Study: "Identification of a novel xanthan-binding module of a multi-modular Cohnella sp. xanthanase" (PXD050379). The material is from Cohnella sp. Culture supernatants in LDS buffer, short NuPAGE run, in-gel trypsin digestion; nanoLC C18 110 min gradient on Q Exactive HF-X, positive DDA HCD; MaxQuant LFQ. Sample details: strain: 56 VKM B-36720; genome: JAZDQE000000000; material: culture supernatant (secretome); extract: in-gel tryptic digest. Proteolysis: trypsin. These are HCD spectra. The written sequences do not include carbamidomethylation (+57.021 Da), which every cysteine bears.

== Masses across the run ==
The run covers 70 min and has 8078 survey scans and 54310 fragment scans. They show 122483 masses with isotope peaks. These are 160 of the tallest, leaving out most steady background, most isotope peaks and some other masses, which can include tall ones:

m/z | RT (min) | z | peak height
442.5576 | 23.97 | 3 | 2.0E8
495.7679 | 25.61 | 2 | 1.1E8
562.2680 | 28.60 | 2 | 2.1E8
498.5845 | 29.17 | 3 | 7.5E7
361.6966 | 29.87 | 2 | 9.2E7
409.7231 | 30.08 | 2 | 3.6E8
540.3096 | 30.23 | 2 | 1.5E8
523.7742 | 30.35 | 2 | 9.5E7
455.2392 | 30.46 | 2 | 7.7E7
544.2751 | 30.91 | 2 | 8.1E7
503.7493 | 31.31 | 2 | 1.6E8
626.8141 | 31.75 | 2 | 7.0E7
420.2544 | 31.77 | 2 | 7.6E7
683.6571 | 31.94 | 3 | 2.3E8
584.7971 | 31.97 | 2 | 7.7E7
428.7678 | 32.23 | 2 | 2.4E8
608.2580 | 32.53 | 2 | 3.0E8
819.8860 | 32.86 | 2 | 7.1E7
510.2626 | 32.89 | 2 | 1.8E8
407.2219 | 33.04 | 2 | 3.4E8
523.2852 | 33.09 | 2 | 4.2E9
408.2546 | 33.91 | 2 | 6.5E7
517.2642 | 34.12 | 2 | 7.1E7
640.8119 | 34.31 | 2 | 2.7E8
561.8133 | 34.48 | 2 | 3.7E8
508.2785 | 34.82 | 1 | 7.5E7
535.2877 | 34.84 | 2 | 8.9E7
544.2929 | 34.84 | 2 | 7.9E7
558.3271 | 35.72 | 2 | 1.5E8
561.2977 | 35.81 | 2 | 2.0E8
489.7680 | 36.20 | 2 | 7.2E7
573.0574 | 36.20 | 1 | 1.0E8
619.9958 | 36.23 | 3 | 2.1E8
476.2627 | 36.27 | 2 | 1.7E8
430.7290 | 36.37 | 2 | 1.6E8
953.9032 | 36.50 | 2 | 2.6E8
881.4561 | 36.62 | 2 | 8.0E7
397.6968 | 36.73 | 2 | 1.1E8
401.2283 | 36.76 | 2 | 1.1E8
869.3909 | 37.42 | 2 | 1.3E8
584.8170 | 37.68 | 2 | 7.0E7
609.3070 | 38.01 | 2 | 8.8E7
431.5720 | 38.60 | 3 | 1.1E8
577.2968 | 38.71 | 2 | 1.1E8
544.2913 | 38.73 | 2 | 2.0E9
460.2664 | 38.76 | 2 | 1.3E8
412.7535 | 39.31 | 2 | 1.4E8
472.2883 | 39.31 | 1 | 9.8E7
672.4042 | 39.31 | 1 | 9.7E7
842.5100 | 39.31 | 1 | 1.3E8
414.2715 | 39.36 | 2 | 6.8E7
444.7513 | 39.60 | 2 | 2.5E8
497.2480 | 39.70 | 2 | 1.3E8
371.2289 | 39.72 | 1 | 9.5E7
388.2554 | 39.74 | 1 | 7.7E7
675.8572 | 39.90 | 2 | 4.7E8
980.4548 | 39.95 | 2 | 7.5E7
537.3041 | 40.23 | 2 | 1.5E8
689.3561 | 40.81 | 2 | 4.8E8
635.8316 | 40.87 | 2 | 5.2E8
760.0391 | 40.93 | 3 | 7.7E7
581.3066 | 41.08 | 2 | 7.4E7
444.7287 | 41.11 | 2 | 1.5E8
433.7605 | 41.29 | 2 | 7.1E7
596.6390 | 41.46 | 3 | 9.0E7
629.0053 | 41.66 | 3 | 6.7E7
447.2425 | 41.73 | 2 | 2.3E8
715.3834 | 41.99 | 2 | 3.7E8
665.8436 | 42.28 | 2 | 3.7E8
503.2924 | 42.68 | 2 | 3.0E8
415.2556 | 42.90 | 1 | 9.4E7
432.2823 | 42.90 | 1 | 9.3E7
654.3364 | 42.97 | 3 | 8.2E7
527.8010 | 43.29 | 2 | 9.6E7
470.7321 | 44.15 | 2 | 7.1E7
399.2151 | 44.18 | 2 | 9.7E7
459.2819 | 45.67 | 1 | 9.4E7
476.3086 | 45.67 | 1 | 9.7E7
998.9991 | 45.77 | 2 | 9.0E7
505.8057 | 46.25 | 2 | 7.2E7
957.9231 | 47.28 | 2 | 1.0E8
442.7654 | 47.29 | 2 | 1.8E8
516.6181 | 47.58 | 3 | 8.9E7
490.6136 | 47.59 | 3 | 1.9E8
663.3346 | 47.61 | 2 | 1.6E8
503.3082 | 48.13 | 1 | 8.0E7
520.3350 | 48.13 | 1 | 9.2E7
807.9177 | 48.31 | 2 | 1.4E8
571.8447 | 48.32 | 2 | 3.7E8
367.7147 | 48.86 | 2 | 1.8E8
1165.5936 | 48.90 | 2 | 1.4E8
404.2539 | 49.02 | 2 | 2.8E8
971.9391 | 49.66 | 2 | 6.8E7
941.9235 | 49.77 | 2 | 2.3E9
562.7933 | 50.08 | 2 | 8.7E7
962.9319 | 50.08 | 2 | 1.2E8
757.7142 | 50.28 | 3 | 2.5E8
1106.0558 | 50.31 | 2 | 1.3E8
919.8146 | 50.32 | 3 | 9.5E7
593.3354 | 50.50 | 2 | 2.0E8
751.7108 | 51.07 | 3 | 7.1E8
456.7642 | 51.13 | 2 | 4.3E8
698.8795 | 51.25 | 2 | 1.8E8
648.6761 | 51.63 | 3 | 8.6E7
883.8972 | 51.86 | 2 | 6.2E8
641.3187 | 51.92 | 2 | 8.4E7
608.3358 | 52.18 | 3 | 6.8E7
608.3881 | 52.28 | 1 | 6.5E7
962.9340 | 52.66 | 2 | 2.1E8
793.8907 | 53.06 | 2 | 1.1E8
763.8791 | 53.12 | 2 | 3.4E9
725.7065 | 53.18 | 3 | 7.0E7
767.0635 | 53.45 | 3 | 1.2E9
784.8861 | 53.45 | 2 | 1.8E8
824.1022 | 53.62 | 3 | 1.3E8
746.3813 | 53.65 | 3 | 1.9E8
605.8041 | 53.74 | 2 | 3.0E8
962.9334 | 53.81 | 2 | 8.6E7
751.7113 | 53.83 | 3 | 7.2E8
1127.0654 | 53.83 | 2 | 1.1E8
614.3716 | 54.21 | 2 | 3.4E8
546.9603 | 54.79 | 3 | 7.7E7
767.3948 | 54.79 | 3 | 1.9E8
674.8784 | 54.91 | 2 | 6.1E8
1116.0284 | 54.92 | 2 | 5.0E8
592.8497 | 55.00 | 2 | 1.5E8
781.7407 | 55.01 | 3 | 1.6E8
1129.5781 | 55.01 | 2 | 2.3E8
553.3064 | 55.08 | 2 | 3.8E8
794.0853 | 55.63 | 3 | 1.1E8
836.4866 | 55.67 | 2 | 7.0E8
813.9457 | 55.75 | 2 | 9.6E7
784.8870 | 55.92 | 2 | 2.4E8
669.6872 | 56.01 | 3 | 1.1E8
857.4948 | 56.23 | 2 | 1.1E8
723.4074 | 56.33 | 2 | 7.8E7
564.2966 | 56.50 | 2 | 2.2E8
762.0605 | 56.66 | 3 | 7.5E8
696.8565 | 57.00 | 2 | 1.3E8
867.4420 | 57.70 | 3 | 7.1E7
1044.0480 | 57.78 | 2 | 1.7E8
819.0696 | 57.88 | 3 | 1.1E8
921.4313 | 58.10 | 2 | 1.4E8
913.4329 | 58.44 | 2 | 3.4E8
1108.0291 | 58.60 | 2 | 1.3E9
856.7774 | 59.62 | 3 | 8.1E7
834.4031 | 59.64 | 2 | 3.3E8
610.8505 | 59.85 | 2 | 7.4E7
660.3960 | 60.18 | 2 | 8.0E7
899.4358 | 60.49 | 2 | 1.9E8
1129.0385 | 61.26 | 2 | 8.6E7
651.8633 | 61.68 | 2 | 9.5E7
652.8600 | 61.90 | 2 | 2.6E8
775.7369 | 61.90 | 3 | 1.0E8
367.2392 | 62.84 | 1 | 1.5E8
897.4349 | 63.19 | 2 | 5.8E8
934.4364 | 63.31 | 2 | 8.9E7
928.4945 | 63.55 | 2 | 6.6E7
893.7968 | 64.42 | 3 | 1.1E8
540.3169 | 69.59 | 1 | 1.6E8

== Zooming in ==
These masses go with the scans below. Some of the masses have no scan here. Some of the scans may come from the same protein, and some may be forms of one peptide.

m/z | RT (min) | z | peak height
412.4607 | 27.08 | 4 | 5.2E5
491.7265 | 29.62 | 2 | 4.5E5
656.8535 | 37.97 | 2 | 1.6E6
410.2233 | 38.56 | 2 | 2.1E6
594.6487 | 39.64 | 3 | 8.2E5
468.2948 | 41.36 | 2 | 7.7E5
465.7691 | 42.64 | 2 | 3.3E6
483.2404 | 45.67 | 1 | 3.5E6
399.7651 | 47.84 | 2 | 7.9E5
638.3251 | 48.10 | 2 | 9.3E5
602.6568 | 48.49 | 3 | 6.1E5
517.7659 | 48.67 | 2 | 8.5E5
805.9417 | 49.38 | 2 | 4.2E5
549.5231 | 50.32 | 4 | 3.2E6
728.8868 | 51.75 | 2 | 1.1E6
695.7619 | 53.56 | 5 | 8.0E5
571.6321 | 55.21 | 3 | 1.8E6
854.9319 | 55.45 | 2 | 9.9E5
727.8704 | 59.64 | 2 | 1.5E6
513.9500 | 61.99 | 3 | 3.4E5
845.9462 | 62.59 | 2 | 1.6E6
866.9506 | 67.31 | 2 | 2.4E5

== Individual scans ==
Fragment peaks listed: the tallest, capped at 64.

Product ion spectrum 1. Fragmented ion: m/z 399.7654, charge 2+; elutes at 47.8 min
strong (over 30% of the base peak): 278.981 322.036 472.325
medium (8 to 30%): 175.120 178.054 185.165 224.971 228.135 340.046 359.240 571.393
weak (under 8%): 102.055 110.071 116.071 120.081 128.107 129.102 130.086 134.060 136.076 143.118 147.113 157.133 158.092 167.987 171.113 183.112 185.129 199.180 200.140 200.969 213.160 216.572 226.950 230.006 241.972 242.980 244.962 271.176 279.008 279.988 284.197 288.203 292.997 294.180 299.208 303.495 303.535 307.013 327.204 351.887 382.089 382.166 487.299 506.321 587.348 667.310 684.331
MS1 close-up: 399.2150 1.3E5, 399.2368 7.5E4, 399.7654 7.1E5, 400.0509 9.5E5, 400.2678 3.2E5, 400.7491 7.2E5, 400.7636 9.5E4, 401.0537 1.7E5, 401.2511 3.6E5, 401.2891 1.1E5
What it could be:
1. GGIVIAIR [85%]
Assignments: y1-NH3 158.092; y1 175.120; a3 200.140; b3 228.135; y2-NH3 271.176; int(VIA) 284.197; y2 288.203; a4 299.208; b4 327.204; y3 359.240; y4 472.325; y5 571.393

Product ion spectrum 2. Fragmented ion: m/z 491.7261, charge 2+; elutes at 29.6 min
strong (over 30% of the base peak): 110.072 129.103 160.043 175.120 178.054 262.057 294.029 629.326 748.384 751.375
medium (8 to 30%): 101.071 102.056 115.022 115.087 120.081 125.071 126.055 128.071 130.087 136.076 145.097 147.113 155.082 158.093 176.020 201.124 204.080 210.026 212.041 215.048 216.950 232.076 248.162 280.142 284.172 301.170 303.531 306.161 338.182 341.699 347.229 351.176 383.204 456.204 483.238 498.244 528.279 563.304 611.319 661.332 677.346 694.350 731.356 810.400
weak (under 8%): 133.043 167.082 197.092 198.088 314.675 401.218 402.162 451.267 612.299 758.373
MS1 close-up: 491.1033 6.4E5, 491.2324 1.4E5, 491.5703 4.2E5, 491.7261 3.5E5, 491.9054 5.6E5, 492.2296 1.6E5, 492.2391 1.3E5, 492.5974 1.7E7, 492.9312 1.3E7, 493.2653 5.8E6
What it could be:
1. ACGNELYR [99%]
Assignments: E immonium 102.056; C(cam) immonium 133.043; Y immonium 136.076; y1-NH3 158.093; y1 175.120; a2 204.080; b2 232.076; y2 338.182; y3 451.267; y7^2+ 456.204; y5 694.350; y6 751.375

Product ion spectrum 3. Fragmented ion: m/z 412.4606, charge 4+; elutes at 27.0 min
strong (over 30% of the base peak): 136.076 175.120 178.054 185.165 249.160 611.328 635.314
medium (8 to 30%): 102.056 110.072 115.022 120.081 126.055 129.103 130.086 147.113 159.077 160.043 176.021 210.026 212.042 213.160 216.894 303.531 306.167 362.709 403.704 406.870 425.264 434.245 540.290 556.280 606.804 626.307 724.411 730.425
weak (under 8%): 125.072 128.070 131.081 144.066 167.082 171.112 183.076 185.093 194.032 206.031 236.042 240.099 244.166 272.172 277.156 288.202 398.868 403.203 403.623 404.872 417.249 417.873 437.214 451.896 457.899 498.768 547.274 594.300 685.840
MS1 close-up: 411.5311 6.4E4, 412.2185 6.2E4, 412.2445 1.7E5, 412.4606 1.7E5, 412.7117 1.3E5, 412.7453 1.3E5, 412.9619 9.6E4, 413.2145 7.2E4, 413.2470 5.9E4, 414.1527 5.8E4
What it could be:
1. YLTGTDEHGQKIER [99%]
Assignments: E immonium 102.056; H immonium 110.072; Y immonium 136.076; y1 175.120; a2 249.160; b2 277.156; y10^3+ 404.872; y3 417.249; y7^2+ 434.245; y8^2+ 498.768; y9-H2O^2+ 547.274; y9^2+ 556.280; y10^2+ 606.804; y11-H2O^2+ 626.307; y11^2+ 635.314; y12^2+ 685.840; y6 730.425

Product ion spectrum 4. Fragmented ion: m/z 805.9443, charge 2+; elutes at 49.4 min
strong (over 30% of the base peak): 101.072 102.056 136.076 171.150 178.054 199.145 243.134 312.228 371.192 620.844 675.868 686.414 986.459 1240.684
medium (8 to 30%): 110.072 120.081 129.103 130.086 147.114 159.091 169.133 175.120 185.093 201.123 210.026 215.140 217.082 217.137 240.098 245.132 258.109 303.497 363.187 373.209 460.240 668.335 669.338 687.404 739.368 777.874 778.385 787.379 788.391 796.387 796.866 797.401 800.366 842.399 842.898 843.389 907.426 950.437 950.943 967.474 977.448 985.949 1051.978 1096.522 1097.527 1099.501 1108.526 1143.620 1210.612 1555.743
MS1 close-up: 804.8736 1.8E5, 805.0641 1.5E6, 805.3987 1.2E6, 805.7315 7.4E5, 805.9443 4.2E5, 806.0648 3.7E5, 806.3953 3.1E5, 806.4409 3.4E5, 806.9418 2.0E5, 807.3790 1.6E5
What it could be:
1. IEQPSELQPILSEK [85%]
Assignments: Q immonium 101.072; E immonium 102.056; y1-H2O 129.103; y1-NH3 130.086; y1 147.114; a2 215.140; b2 243.134; y3 363.187; b3 371.192; y11^2+ 620.844; y12-H2O^2+ 675.868; y6 686.414; b7 797.401; y10 1143.620; y11 1240.684
Another precursor seems to contribute: VVLMASEEGGTEIEEVAAHSPEK/3 at m/z 804.73, with b2 199.145; b3 312.228; y3 373.209; y4 460.240; y6 668.335; y10 1096.522

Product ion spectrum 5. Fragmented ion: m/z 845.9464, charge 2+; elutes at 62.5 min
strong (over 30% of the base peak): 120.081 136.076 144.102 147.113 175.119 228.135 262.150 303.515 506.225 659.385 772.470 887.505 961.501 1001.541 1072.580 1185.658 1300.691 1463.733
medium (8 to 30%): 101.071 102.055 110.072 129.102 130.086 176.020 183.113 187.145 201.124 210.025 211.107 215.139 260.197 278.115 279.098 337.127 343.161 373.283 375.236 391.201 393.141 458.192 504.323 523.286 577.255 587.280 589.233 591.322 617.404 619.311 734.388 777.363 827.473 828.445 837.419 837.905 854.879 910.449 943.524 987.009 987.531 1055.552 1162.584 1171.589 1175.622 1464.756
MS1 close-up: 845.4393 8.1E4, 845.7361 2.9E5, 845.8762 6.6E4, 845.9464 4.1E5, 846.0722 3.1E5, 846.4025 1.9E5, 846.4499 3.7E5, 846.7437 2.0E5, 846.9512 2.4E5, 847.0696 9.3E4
What it could be:
1. LNYDLANDLGNLLSR [99%]
Assignments: Y immonium 136.076; y1 175.119; int(LS-H2O) 183.113; int(LS) 201.124; b2-NH3 211.107; b2 228.135; y2 262.150; int(NY) 278.115; int(YD) 279.098; int(NDL) 343.161; y3 375.236; b3 391.201; int(NYD) 393.141; b4 506.225; b5 619.311; y6 659.385; y7 772.470; y8 887.505; y9 1001.541; y10-NH3 1055.552; y10 1072.580; y11 1185.658; y12 1300.691

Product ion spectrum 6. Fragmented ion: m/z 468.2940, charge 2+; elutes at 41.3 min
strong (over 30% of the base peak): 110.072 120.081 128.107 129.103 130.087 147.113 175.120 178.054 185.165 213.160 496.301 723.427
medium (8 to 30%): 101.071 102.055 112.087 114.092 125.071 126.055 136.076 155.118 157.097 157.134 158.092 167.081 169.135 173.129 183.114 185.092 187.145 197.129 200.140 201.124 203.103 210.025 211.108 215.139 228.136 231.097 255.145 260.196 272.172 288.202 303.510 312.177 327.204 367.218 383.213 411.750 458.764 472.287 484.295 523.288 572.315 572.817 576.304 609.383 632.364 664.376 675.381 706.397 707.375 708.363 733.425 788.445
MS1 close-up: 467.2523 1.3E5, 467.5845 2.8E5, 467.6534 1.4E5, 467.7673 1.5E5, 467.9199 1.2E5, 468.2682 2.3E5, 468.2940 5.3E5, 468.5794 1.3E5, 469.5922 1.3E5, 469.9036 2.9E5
What it could be:
1. LVNILAHR [99%]
Assignments: H immonium 110.072; R-NH3 immonium 112.087; y1-NH3 158.092; y1 175.120; a2 185.165; b2 213.160; y2 312.177; b3 327.204; y3 383.213; y7^2+ 411.750; y4 496.301; y5 609.383; y6-NH3 706.397; y6 723.427

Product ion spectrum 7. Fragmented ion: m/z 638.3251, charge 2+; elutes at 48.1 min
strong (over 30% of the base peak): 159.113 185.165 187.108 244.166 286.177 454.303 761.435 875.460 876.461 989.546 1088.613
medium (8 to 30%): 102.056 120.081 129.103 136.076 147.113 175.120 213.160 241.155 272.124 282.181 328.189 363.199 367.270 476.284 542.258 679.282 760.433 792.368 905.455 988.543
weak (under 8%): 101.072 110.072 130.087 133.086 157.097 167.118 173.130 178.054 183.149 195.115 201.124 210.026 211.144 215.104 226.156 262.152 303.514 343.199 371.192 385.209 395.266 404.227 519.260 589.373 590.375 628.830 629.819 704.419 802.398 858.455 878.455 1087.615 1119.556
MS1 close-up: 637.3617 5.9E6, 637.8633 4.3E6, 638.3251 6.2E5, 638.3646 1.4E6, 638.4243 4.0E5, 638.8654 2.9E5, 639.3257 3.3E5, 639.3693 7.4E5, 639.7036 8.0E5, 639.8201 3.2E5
What it could be:
1. GVDVLLCDTAGR [90%]
Assignments: a2 129.103; b2 157.097; y1 175.120; b3 272.124; a4 343.199; b4 371.192; y4 404.227; y5 519.260; parent-NH3^2+ 629.819; y6 679.282; y7 792.368; y8 905.455; y10 1119.556

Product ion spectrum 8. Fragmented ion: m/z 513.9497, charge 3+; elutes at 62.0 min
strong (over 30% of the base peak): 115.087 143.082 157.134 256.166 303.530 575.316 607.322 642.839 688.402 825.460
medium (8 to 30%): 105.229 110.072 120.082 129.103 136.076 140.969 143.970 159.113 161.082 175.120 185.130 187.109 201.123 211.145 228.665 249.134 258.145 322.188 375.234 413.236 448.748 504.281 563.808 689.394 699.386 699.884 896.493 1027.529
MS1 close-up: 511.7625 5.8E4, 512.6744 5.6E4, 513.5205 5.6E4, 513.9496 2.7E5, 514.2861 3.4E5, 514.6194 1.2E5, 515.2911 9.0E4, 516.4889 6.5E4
What it could be: unidentified

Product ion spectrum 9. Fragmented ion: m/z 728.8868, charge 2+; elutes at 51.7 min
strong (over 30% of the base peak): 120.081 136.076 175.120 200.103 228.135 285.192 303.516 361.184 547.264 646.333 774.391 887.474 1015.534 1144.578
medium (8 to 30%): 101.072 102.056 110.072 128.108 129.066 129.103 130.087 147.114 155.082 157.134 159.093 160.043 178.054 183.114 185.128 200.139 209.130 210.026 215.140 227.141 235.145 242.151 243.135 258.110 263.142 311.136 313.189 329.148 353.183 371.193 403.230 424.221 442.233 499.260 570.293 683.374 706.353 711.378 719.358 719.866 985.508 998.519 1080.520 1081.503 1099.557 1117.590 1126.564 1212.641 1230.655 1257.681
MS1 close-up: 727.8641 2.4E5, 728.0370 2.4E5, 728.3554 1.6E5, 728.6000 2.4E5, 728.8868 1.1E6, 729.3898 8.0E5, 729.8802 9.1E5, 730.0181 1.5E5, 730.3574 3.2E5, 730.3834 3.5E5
What it could be:
1. AGAIEQLQVWGER [99%]
Assignments: a2 101.072; E immonium 102.056; b2 129.066; int(AI-CO) 157.134; W immonium 159.093; y1 175.120; int(AI) 185.128; b3 200.103; int(QV-CO) 200.139; int(IE-CO) 215.140; int(QV) 228.135; int(QL) 242.151; int(IE) 243.135; int(EQ) 258.110; a4 285.192; b4 313.189; int(IEQ-H2O) 353.183; y3 361.184; int(IEQ) 371.193; b5-H2O 424.221; b5 442.233; y4 547.264; b6 570.293; y5 646.333; b7 683.374; y6 774.391; y7 887.474; y8 1015.534; y9-H2O 1126.564; y9 1144.578

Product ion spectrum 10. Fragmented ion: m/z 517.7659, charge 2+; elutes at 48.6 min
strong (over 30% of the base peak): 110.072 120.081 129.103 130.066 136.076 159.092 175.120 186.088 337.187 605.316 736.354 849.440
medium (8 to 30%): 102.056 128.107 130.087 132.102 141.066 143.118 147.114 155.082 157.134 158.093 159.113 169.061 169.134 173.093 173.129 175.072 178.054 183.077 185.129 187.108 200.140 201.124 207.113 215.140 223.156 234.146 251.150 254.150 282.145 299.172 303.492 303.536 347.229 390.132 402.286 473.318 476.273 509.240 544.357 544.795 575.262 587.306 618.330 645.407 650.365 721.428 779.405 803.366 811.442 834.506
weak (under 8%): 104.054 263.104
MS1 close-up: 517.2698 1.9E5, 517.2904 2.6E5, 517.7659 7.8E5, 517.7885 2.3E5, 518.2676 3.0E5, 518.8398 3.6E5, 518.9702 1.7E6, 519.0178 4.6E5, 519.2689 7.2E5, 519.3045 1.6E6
What it could be:
1. ANLMEELSK [99%]
Assignments: E immonium 102.056; M immonium 104.054; y1-H2O 129.103; y1-NH3 130.087; y1 147.114; a2 158.093; b2-NH3 169.061; b2 186.088; y2 234.146; b3-NH3 282.145; b3 299.172; y3 347.229; int(MEE) 390.132; y4 476.273; y5-H2O 587.306; y5 605.316; y6 736.354; y7 849.440

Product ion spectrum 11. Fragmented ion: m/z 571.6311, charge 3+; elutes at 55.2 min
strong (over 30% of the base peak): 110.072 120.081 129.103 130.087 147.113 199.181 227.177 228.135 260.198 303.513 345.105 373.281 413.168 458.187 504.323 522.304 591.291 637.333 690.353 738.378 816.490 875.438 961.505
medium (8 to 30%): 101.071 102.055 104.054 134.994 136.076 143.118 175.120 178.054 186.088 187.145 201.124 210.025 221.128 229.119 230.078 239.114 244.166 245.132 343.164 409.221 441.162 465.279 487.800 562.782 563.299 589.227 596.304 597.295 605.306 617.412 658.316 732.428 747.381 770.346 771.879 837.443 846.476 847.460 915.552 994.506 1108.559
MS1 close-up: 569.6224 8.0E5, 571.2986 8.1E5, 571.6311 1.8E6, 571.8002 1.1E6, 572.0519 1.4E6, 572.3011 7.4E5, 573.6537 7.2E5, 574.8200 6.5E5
What it could be:
1. TRDAFVGQVTDLFSR isolated at M+1 [99%]
Assignments: Q immonium 101.071; F immonium 120.081; y1 175.120; y3 409.221; y4 522.304; a5 563.299; b5 591.291; y5 637.333; b6 690.353; y6 738.378; b7 747.381; y7 837.443; b8 875.438

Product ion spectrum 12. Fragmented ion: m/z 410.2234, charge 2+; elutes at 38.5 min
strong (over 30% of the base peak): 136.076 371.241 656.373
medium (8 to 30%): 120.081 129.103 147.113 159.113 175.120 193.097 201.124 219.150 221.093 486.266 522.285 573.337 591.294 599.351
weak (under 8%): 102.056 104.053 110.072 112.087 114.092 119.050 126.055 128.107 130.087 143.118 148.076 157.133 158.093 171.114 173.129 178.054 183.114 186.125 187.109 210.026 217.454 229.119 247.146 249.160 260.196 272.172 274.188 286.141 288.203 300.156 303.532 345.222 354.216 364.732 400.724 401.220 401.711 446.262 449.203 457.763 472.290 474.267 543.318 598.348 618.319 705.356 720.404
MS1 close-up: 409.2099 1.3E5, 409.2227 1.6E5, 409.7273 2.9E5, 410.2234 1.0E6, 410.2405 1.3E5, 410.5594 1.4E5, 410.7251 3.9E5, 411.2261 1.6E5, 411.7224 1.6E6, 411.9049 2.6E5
What it could be:
1. YGLDPVR [99%]
Assignments: R-NH3 immonium 112.087; Y immonium 136.076; int(GL-CO) 143.118; y1-NH3 158.093; int(GL) 171.114; y1 175.120; a2 193.097; int(LD-CO) 201.124; b2 221.093; int(LD) 229.119; y2 274.188; int(GLD) 286.141; y3-NH3 354.216; y3 371.241; parent-H2O^2+ 401.220; parent-NH3^2+ 401.711; b4 449.203; y4 486.266; y5 599.351; y6 656.373

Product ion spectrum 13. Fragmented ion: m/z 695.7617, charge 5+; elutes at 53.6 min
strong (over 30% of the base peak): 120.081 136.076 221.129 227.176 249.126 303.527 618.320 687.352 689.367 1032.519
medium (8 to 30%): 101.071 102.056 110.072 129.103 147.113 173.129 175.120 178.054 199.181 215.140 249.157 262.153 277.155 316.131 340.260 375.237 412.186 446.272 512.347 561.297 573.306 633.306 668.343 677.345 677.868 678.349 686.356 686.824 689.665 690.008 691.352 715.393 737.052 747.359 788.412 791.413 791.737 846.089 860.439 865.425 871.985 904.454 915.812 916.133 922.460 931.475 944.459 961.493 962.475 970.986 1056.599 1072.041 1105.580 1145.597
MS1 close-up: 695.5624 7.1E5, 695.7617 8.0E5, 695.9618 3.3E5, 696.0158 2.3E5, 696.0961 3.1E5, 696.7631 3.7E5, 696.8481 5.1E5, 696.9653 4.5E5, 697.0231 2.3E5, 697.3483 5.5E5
What it could be:
1. TFYITTPIYYPSDKLHIGHAYTTVAGDAISR isolated at M+3 [90%]
Assignments: H immonium 110.072; F immonium 120.081; Y immonium 136.076; y1 175.120; int(IT) 215.140; a2 221.129; b2 249.126; y2 262.153; int(YI) 277.155; y3 375.237; b3 412.186; y4 446.272; y5 561.297; y6 618.320; y7 689.367; y21^3+ 737.052; y8 788.412; y22^3+ 791.413; y25^3+ 915.812; b16-NH3^2+ 962.475; b16^2+ 970.986

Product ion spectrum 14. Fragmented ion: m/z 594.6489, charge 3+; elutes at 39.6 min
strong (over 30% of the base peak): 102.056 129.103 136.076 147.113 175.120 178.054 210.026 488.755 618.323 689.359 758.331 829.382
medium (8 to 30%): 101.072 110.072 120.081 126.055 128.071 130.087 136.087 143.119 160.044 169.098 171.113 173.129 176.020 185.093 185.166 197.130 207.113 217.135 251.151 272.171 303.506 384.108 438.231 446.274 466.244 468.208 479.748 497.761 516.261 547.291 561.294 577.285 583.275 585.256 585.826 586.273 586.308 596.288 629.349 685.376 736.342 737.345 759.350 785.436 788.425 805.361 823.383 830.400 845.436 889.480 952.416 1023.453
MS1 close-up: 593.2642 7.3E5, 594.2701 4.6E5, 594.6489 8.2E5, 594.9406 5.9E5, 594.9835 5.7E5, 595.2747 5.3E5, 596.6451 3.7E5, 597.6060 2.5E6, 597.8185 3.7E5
What it could be:
1. LHIGHAYTTVAGDAISR [99%]
Assignments: H immonium 110.072; Y immonium 136.076; y1 175.120; b2 251.151; b8-H2O^2+ 438.231; y4 446.274; b9-H2O^2+ 488.755; b9^2+ 497.761; b10^2+ 547.291; y5 561.294; y11^2+ 577.285; y6 618.323; b6 629.349; y7 689.359; y8 788.425; y9 889.480

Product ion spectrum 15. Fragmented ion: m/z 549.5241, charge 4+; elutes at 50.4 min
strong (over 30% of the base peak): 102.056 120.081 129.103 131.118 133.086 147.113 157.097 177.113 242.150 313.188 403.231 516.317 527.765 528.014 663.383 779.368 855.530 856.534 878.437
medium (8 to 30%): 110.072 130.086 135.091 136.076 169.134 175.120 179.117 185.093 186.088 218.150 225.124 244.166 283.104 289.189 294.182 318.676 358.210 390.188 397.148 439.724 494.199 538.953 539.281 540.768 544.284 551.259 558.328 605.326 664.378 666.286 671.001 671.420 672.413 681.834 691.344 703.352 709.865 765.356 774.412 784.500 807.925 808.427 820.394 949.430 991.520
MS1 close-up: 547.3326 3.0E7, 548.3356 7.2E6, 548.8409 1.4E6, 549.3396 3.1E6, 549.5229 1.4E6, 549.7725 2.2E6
What it could be:
1. SPDSGHPVELVKEESYFFK [99%]
Assignments: E immonium 102.056; H immonium 110.072; F immonium 120.081; y1-H2O 129.103; y1-NH3 130.086; Y immonium 136.076; y1 147.113; a2 157.097; b2 185.093; y2 294.182; int(DSGH) 397.148; int(PDSGH) 494.199; y18^4+ 527.765; y18^4+ 13C 528.014; y13^3+ 538.953; y17^3+ 671.001; y5 691.344; y18^3+ 703.352; y11^2+ 709.865; y13^2+ 807.925; y13^2+ 13C 808.427; y6 820.394; y7 949.430

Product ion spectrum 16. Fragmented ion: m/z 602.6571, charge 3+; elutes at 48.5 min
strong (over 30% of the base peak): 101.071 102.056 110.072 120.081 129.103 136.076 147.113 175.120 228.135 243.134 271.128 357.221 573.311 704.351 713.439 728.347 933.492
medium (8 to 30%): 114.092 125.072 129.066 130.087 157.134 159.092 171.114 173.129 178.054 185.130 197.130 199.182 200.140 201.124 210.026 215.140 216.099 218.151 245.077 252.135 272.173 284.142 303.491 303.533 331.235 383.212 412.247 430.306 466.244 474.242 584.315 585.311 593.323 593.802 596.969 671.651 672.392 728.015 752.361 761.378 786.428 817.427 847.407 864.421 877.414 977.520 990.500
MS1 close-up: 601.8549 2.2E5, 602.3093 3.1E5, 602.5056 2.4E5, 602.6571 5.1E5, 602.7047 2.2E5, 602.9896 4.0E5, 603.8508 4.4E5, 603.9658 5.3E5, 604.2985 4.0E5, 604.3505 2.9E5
What it could be:
1. TNKYIDETQPWVLAK [99%]
Assignments: Q immonium 101.071; E immonium 102.056; y1-H2O 129.103; y1-NH3 130.087; Y immonium 136.076; y1 147.113; W immonium 159.092; y2-H2O 200.140; y2-NH3 201.124; b2 216.099; y2 218.151; y3 331.235; y6^2+ 357.221; int(PWV) 383.212; y4 430.306; y10^2+ 593.802; y6 713.439; b7 864.421

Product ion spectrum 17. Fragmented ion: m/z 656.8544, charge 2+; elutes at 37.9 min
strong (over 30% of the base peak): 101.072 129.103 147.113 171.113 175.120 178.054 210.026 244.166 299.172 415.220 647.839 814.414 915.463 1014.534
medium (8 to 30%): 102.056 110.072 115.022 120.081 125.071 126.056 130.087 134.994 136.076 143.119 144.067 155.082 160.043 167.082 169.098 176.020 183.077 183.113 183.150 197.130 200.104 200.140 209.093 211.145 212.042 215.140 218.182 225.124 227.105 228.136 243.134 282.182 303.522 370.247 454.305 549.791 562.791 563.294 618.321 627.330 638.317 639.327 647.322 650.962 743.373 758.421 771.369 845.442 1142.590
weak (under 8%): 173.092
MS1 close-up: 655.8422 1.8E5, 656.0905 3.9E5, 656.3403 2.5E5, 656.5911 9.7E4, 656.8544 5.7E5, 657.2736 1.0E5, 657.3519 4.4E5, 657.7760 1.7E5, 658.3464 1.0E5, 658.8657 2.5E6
What it could be:
1. VAQVTACEPIPK [99%]
Assignments: Q immonium 101.072; E immonium 102.056; y1-H2O 129.103; y1-NH3 130.087; a2 143.119; y1 147.113; b2 171.113; y2 244.166; b3 299.172; y4 454.305; y10-H2O^2+ 562.791; y10-H2O^2+ 13C 563.294; y6 743.373; y7 814.414; y8 915.463; y9 1014.534; y10 1142.590

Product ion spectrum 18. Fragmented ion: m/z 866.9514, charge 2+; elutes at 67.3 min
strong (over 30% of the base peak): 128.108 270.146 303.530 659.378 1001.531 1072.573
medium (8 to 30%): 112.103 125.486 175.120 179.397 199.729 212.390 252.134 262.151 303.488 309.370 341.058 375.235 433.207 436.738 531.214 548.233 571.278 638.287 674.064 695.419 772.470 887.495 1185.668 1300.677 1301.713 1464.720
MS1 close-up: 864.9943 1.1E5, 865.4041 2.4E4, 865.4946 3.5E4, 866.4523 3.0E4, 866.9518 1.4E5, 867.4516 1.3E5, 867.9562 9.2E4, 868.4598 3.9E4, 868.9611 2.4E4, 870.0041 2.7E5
Compared with scan 5, this peptide measures about 42.01 Da heavier. Shared peaks include scan 5's y3, y6, y7, y8, y9, y10, y11 and y12. Moved by the same mass: that scan's b2 to 270.146, b3 to 433.207, b4 to 548.233.
What it could be:
1. [+42.0106]-LNYDLANDLGNLLSR [85%]
Assignments: a1 128.108; y1 175.120; b2-H2O 252.134; y2 262.151; b2 270.146; y3 375.235; b3 433.207; b4-NH3 531.214; b4 548.233; y6 659.378; y7 772.470; y8 887.495; y9 1001.531; y10 1072.573; y11 1185.668; y12 1300.677

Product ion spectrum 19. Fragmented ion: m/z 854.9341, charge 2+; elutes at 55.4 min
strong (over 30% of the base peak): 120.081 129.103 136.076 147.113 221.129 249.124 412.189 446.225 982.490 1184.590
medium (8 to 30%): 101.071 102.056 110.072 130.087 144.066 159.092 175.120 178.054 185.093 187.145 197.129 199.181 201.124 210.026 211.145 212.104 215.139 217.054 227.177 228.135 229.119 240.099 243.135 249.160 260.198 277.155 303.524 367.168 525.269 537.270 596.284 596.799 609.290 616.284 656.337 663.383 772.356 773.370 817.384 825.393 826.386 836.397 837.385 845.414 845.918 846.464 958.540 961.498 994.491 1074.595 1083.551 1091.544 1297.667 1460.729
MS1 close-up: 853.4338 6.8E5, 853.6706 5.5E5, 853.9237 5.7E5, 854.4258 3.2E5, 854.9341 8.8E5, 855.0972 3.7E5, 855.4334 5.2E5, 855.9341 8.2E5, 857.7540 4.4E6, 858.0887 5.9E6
What it could be:
1. TFYITTPIYYPSDK [99%]
Assignments: F immonium 120.081; y1-H2O 129.103; y1-NH3 130.087; Y immonium 136.076; y1 147.113; int(PS) 185.093; int(IT-CO) 187.145; int(IT-H2O) 197.129; int(PI) 211.145; int(IT) 215.139; a2 221.129; b2 249.124; int(YI-CO) 249.160; int(YI) 277.155; b3 412.189; y4 446.225; b4 525.269; int(PIYY) 537.270; y5 609.290; y6 772.356; parent-H2O^2+ 845.918; y8 982.490; y9 1083.551; y10 1184.590; y11 1297.667; y12 1460.729

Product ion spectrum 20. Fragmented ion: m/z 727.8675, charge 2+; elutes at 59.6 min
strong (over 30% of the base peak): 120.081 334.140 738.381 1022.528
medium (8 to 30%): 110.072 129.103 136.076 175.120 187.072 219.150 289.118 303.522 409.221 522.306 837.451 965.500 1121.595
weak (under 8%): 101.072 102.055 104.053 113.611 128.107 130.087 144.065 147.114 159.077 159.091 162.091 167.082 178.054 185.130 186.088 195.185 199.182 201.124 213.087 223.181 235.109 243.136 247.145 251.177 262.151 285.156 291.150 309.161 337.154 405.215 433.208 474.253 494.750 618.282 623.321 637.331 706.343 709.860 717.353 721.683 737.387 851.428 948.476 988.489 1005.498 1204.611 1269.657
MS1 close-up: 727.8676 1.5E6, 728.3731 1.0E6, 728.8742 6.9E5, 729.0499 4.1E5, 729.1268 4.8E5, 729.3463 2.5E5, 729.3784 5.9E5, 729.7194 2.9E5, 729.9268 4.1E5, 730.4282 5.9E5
What it could be:
1. DAFVGQVTDLFSR [99%]
Assignments: Q immonium 101.072; F immonium 120.081; a2 159.077; y1 175.120; int(GQ) 186.088; b2 187.072; int(VT) 201.124; int(FV-CO) 219.150; int(FS) 235.109; int(FV) 247.145; y2 262.151; int(VGQ) 285.156; b3 334.140; a4 405.215; y3 409.221; b4 433.208; y8-H2O^2+ 474.253; y4 522.306; b6 618.282; y5 637.331; b7 717.353; y6 738.381; y7 837.451; y8-NH3 948.476; y8 965.500; y9-NH3 1005.498; y9 1022.528; y10 1121.595

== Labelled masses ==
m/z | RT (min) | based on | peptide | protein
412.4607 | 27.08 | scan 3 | YLTGTDEHGQKIER | metG
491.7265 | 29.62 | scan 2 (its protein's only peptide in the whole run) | ACGNELYR | Dehydrogenase (A0ABT6TMQ6) (rests on one peptide)
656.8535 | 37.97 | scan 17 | VAQVTACEPIPK | metG
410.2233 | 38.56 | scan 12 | YGLDPVR | metG
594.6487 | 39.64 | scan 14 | LHIGHAYTTVAGDAISR | metG
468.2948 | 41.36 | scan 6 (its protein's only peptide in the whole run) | LVNILAHR | Putative glyoxalase superfamily protein PhnB (A0A3D9ITZ9) (rests on one peptide)
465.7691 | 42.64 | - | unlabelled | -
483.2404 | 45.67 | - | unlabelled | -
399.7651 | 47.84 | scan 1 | GGIVIAIR | ftsY
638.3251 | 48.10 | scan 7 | GVDVLLCDTAGR | ftsY
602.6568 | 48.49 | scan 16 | TNKYIDETQPWVLAK | metG
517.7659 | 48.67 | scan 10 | ANLMEELSK | ftsY
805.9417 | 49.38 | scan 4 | IEQPSELQPILSEK | ftsY
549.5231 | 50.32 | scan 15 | SPDSGHPVELVKEESYFFK | metG
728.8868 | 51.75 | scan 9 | AGAIEQLQVWGER | ftsY
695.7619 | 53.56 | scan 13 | TFYITTPIYYPSDKLHIGHAYTTVAGDAISR isolated at M+3 | metG
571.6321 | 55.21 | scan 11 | TRDAFVGQVTDLFSR isolated at M+1 | ftsY
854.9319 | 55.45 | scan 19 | TFYITTPIYYPSDK | metG
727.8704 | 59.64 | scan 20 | DAFVGQVTDLFSR | ftsY
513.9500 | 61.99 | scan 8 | unlabelled | -
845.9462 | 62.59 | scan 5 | LNYDLANDLGNLLSR | metG
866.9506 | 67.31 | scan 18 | [+42.0106]-LNYDLANDLGNLLSR | metG

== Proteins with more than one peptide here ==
- Scans 1, 4, 7, 9, 10, 11 and 20: 7 peptides of Signal recognition particle receptor FtsY (ftsY, A0ABT6TJ27, Cohnella hashimotonis). These scans cover residues 29-43, 85-98, 160-172, 201-212, 217-225 and 280-287 of its 332 residues.
- Scans 3, 5, 12, 13, 14, 15, 16, 17, 18 and 19: 9 peptides of Methionine--tRNA ligase (metG, A0ABT6TER2, Cohnella hashimotonis). These scans cover residues 7-37, 48-61, 158-176, 329-335, 359-373, 433-447 and 582-593 of its 674 residues.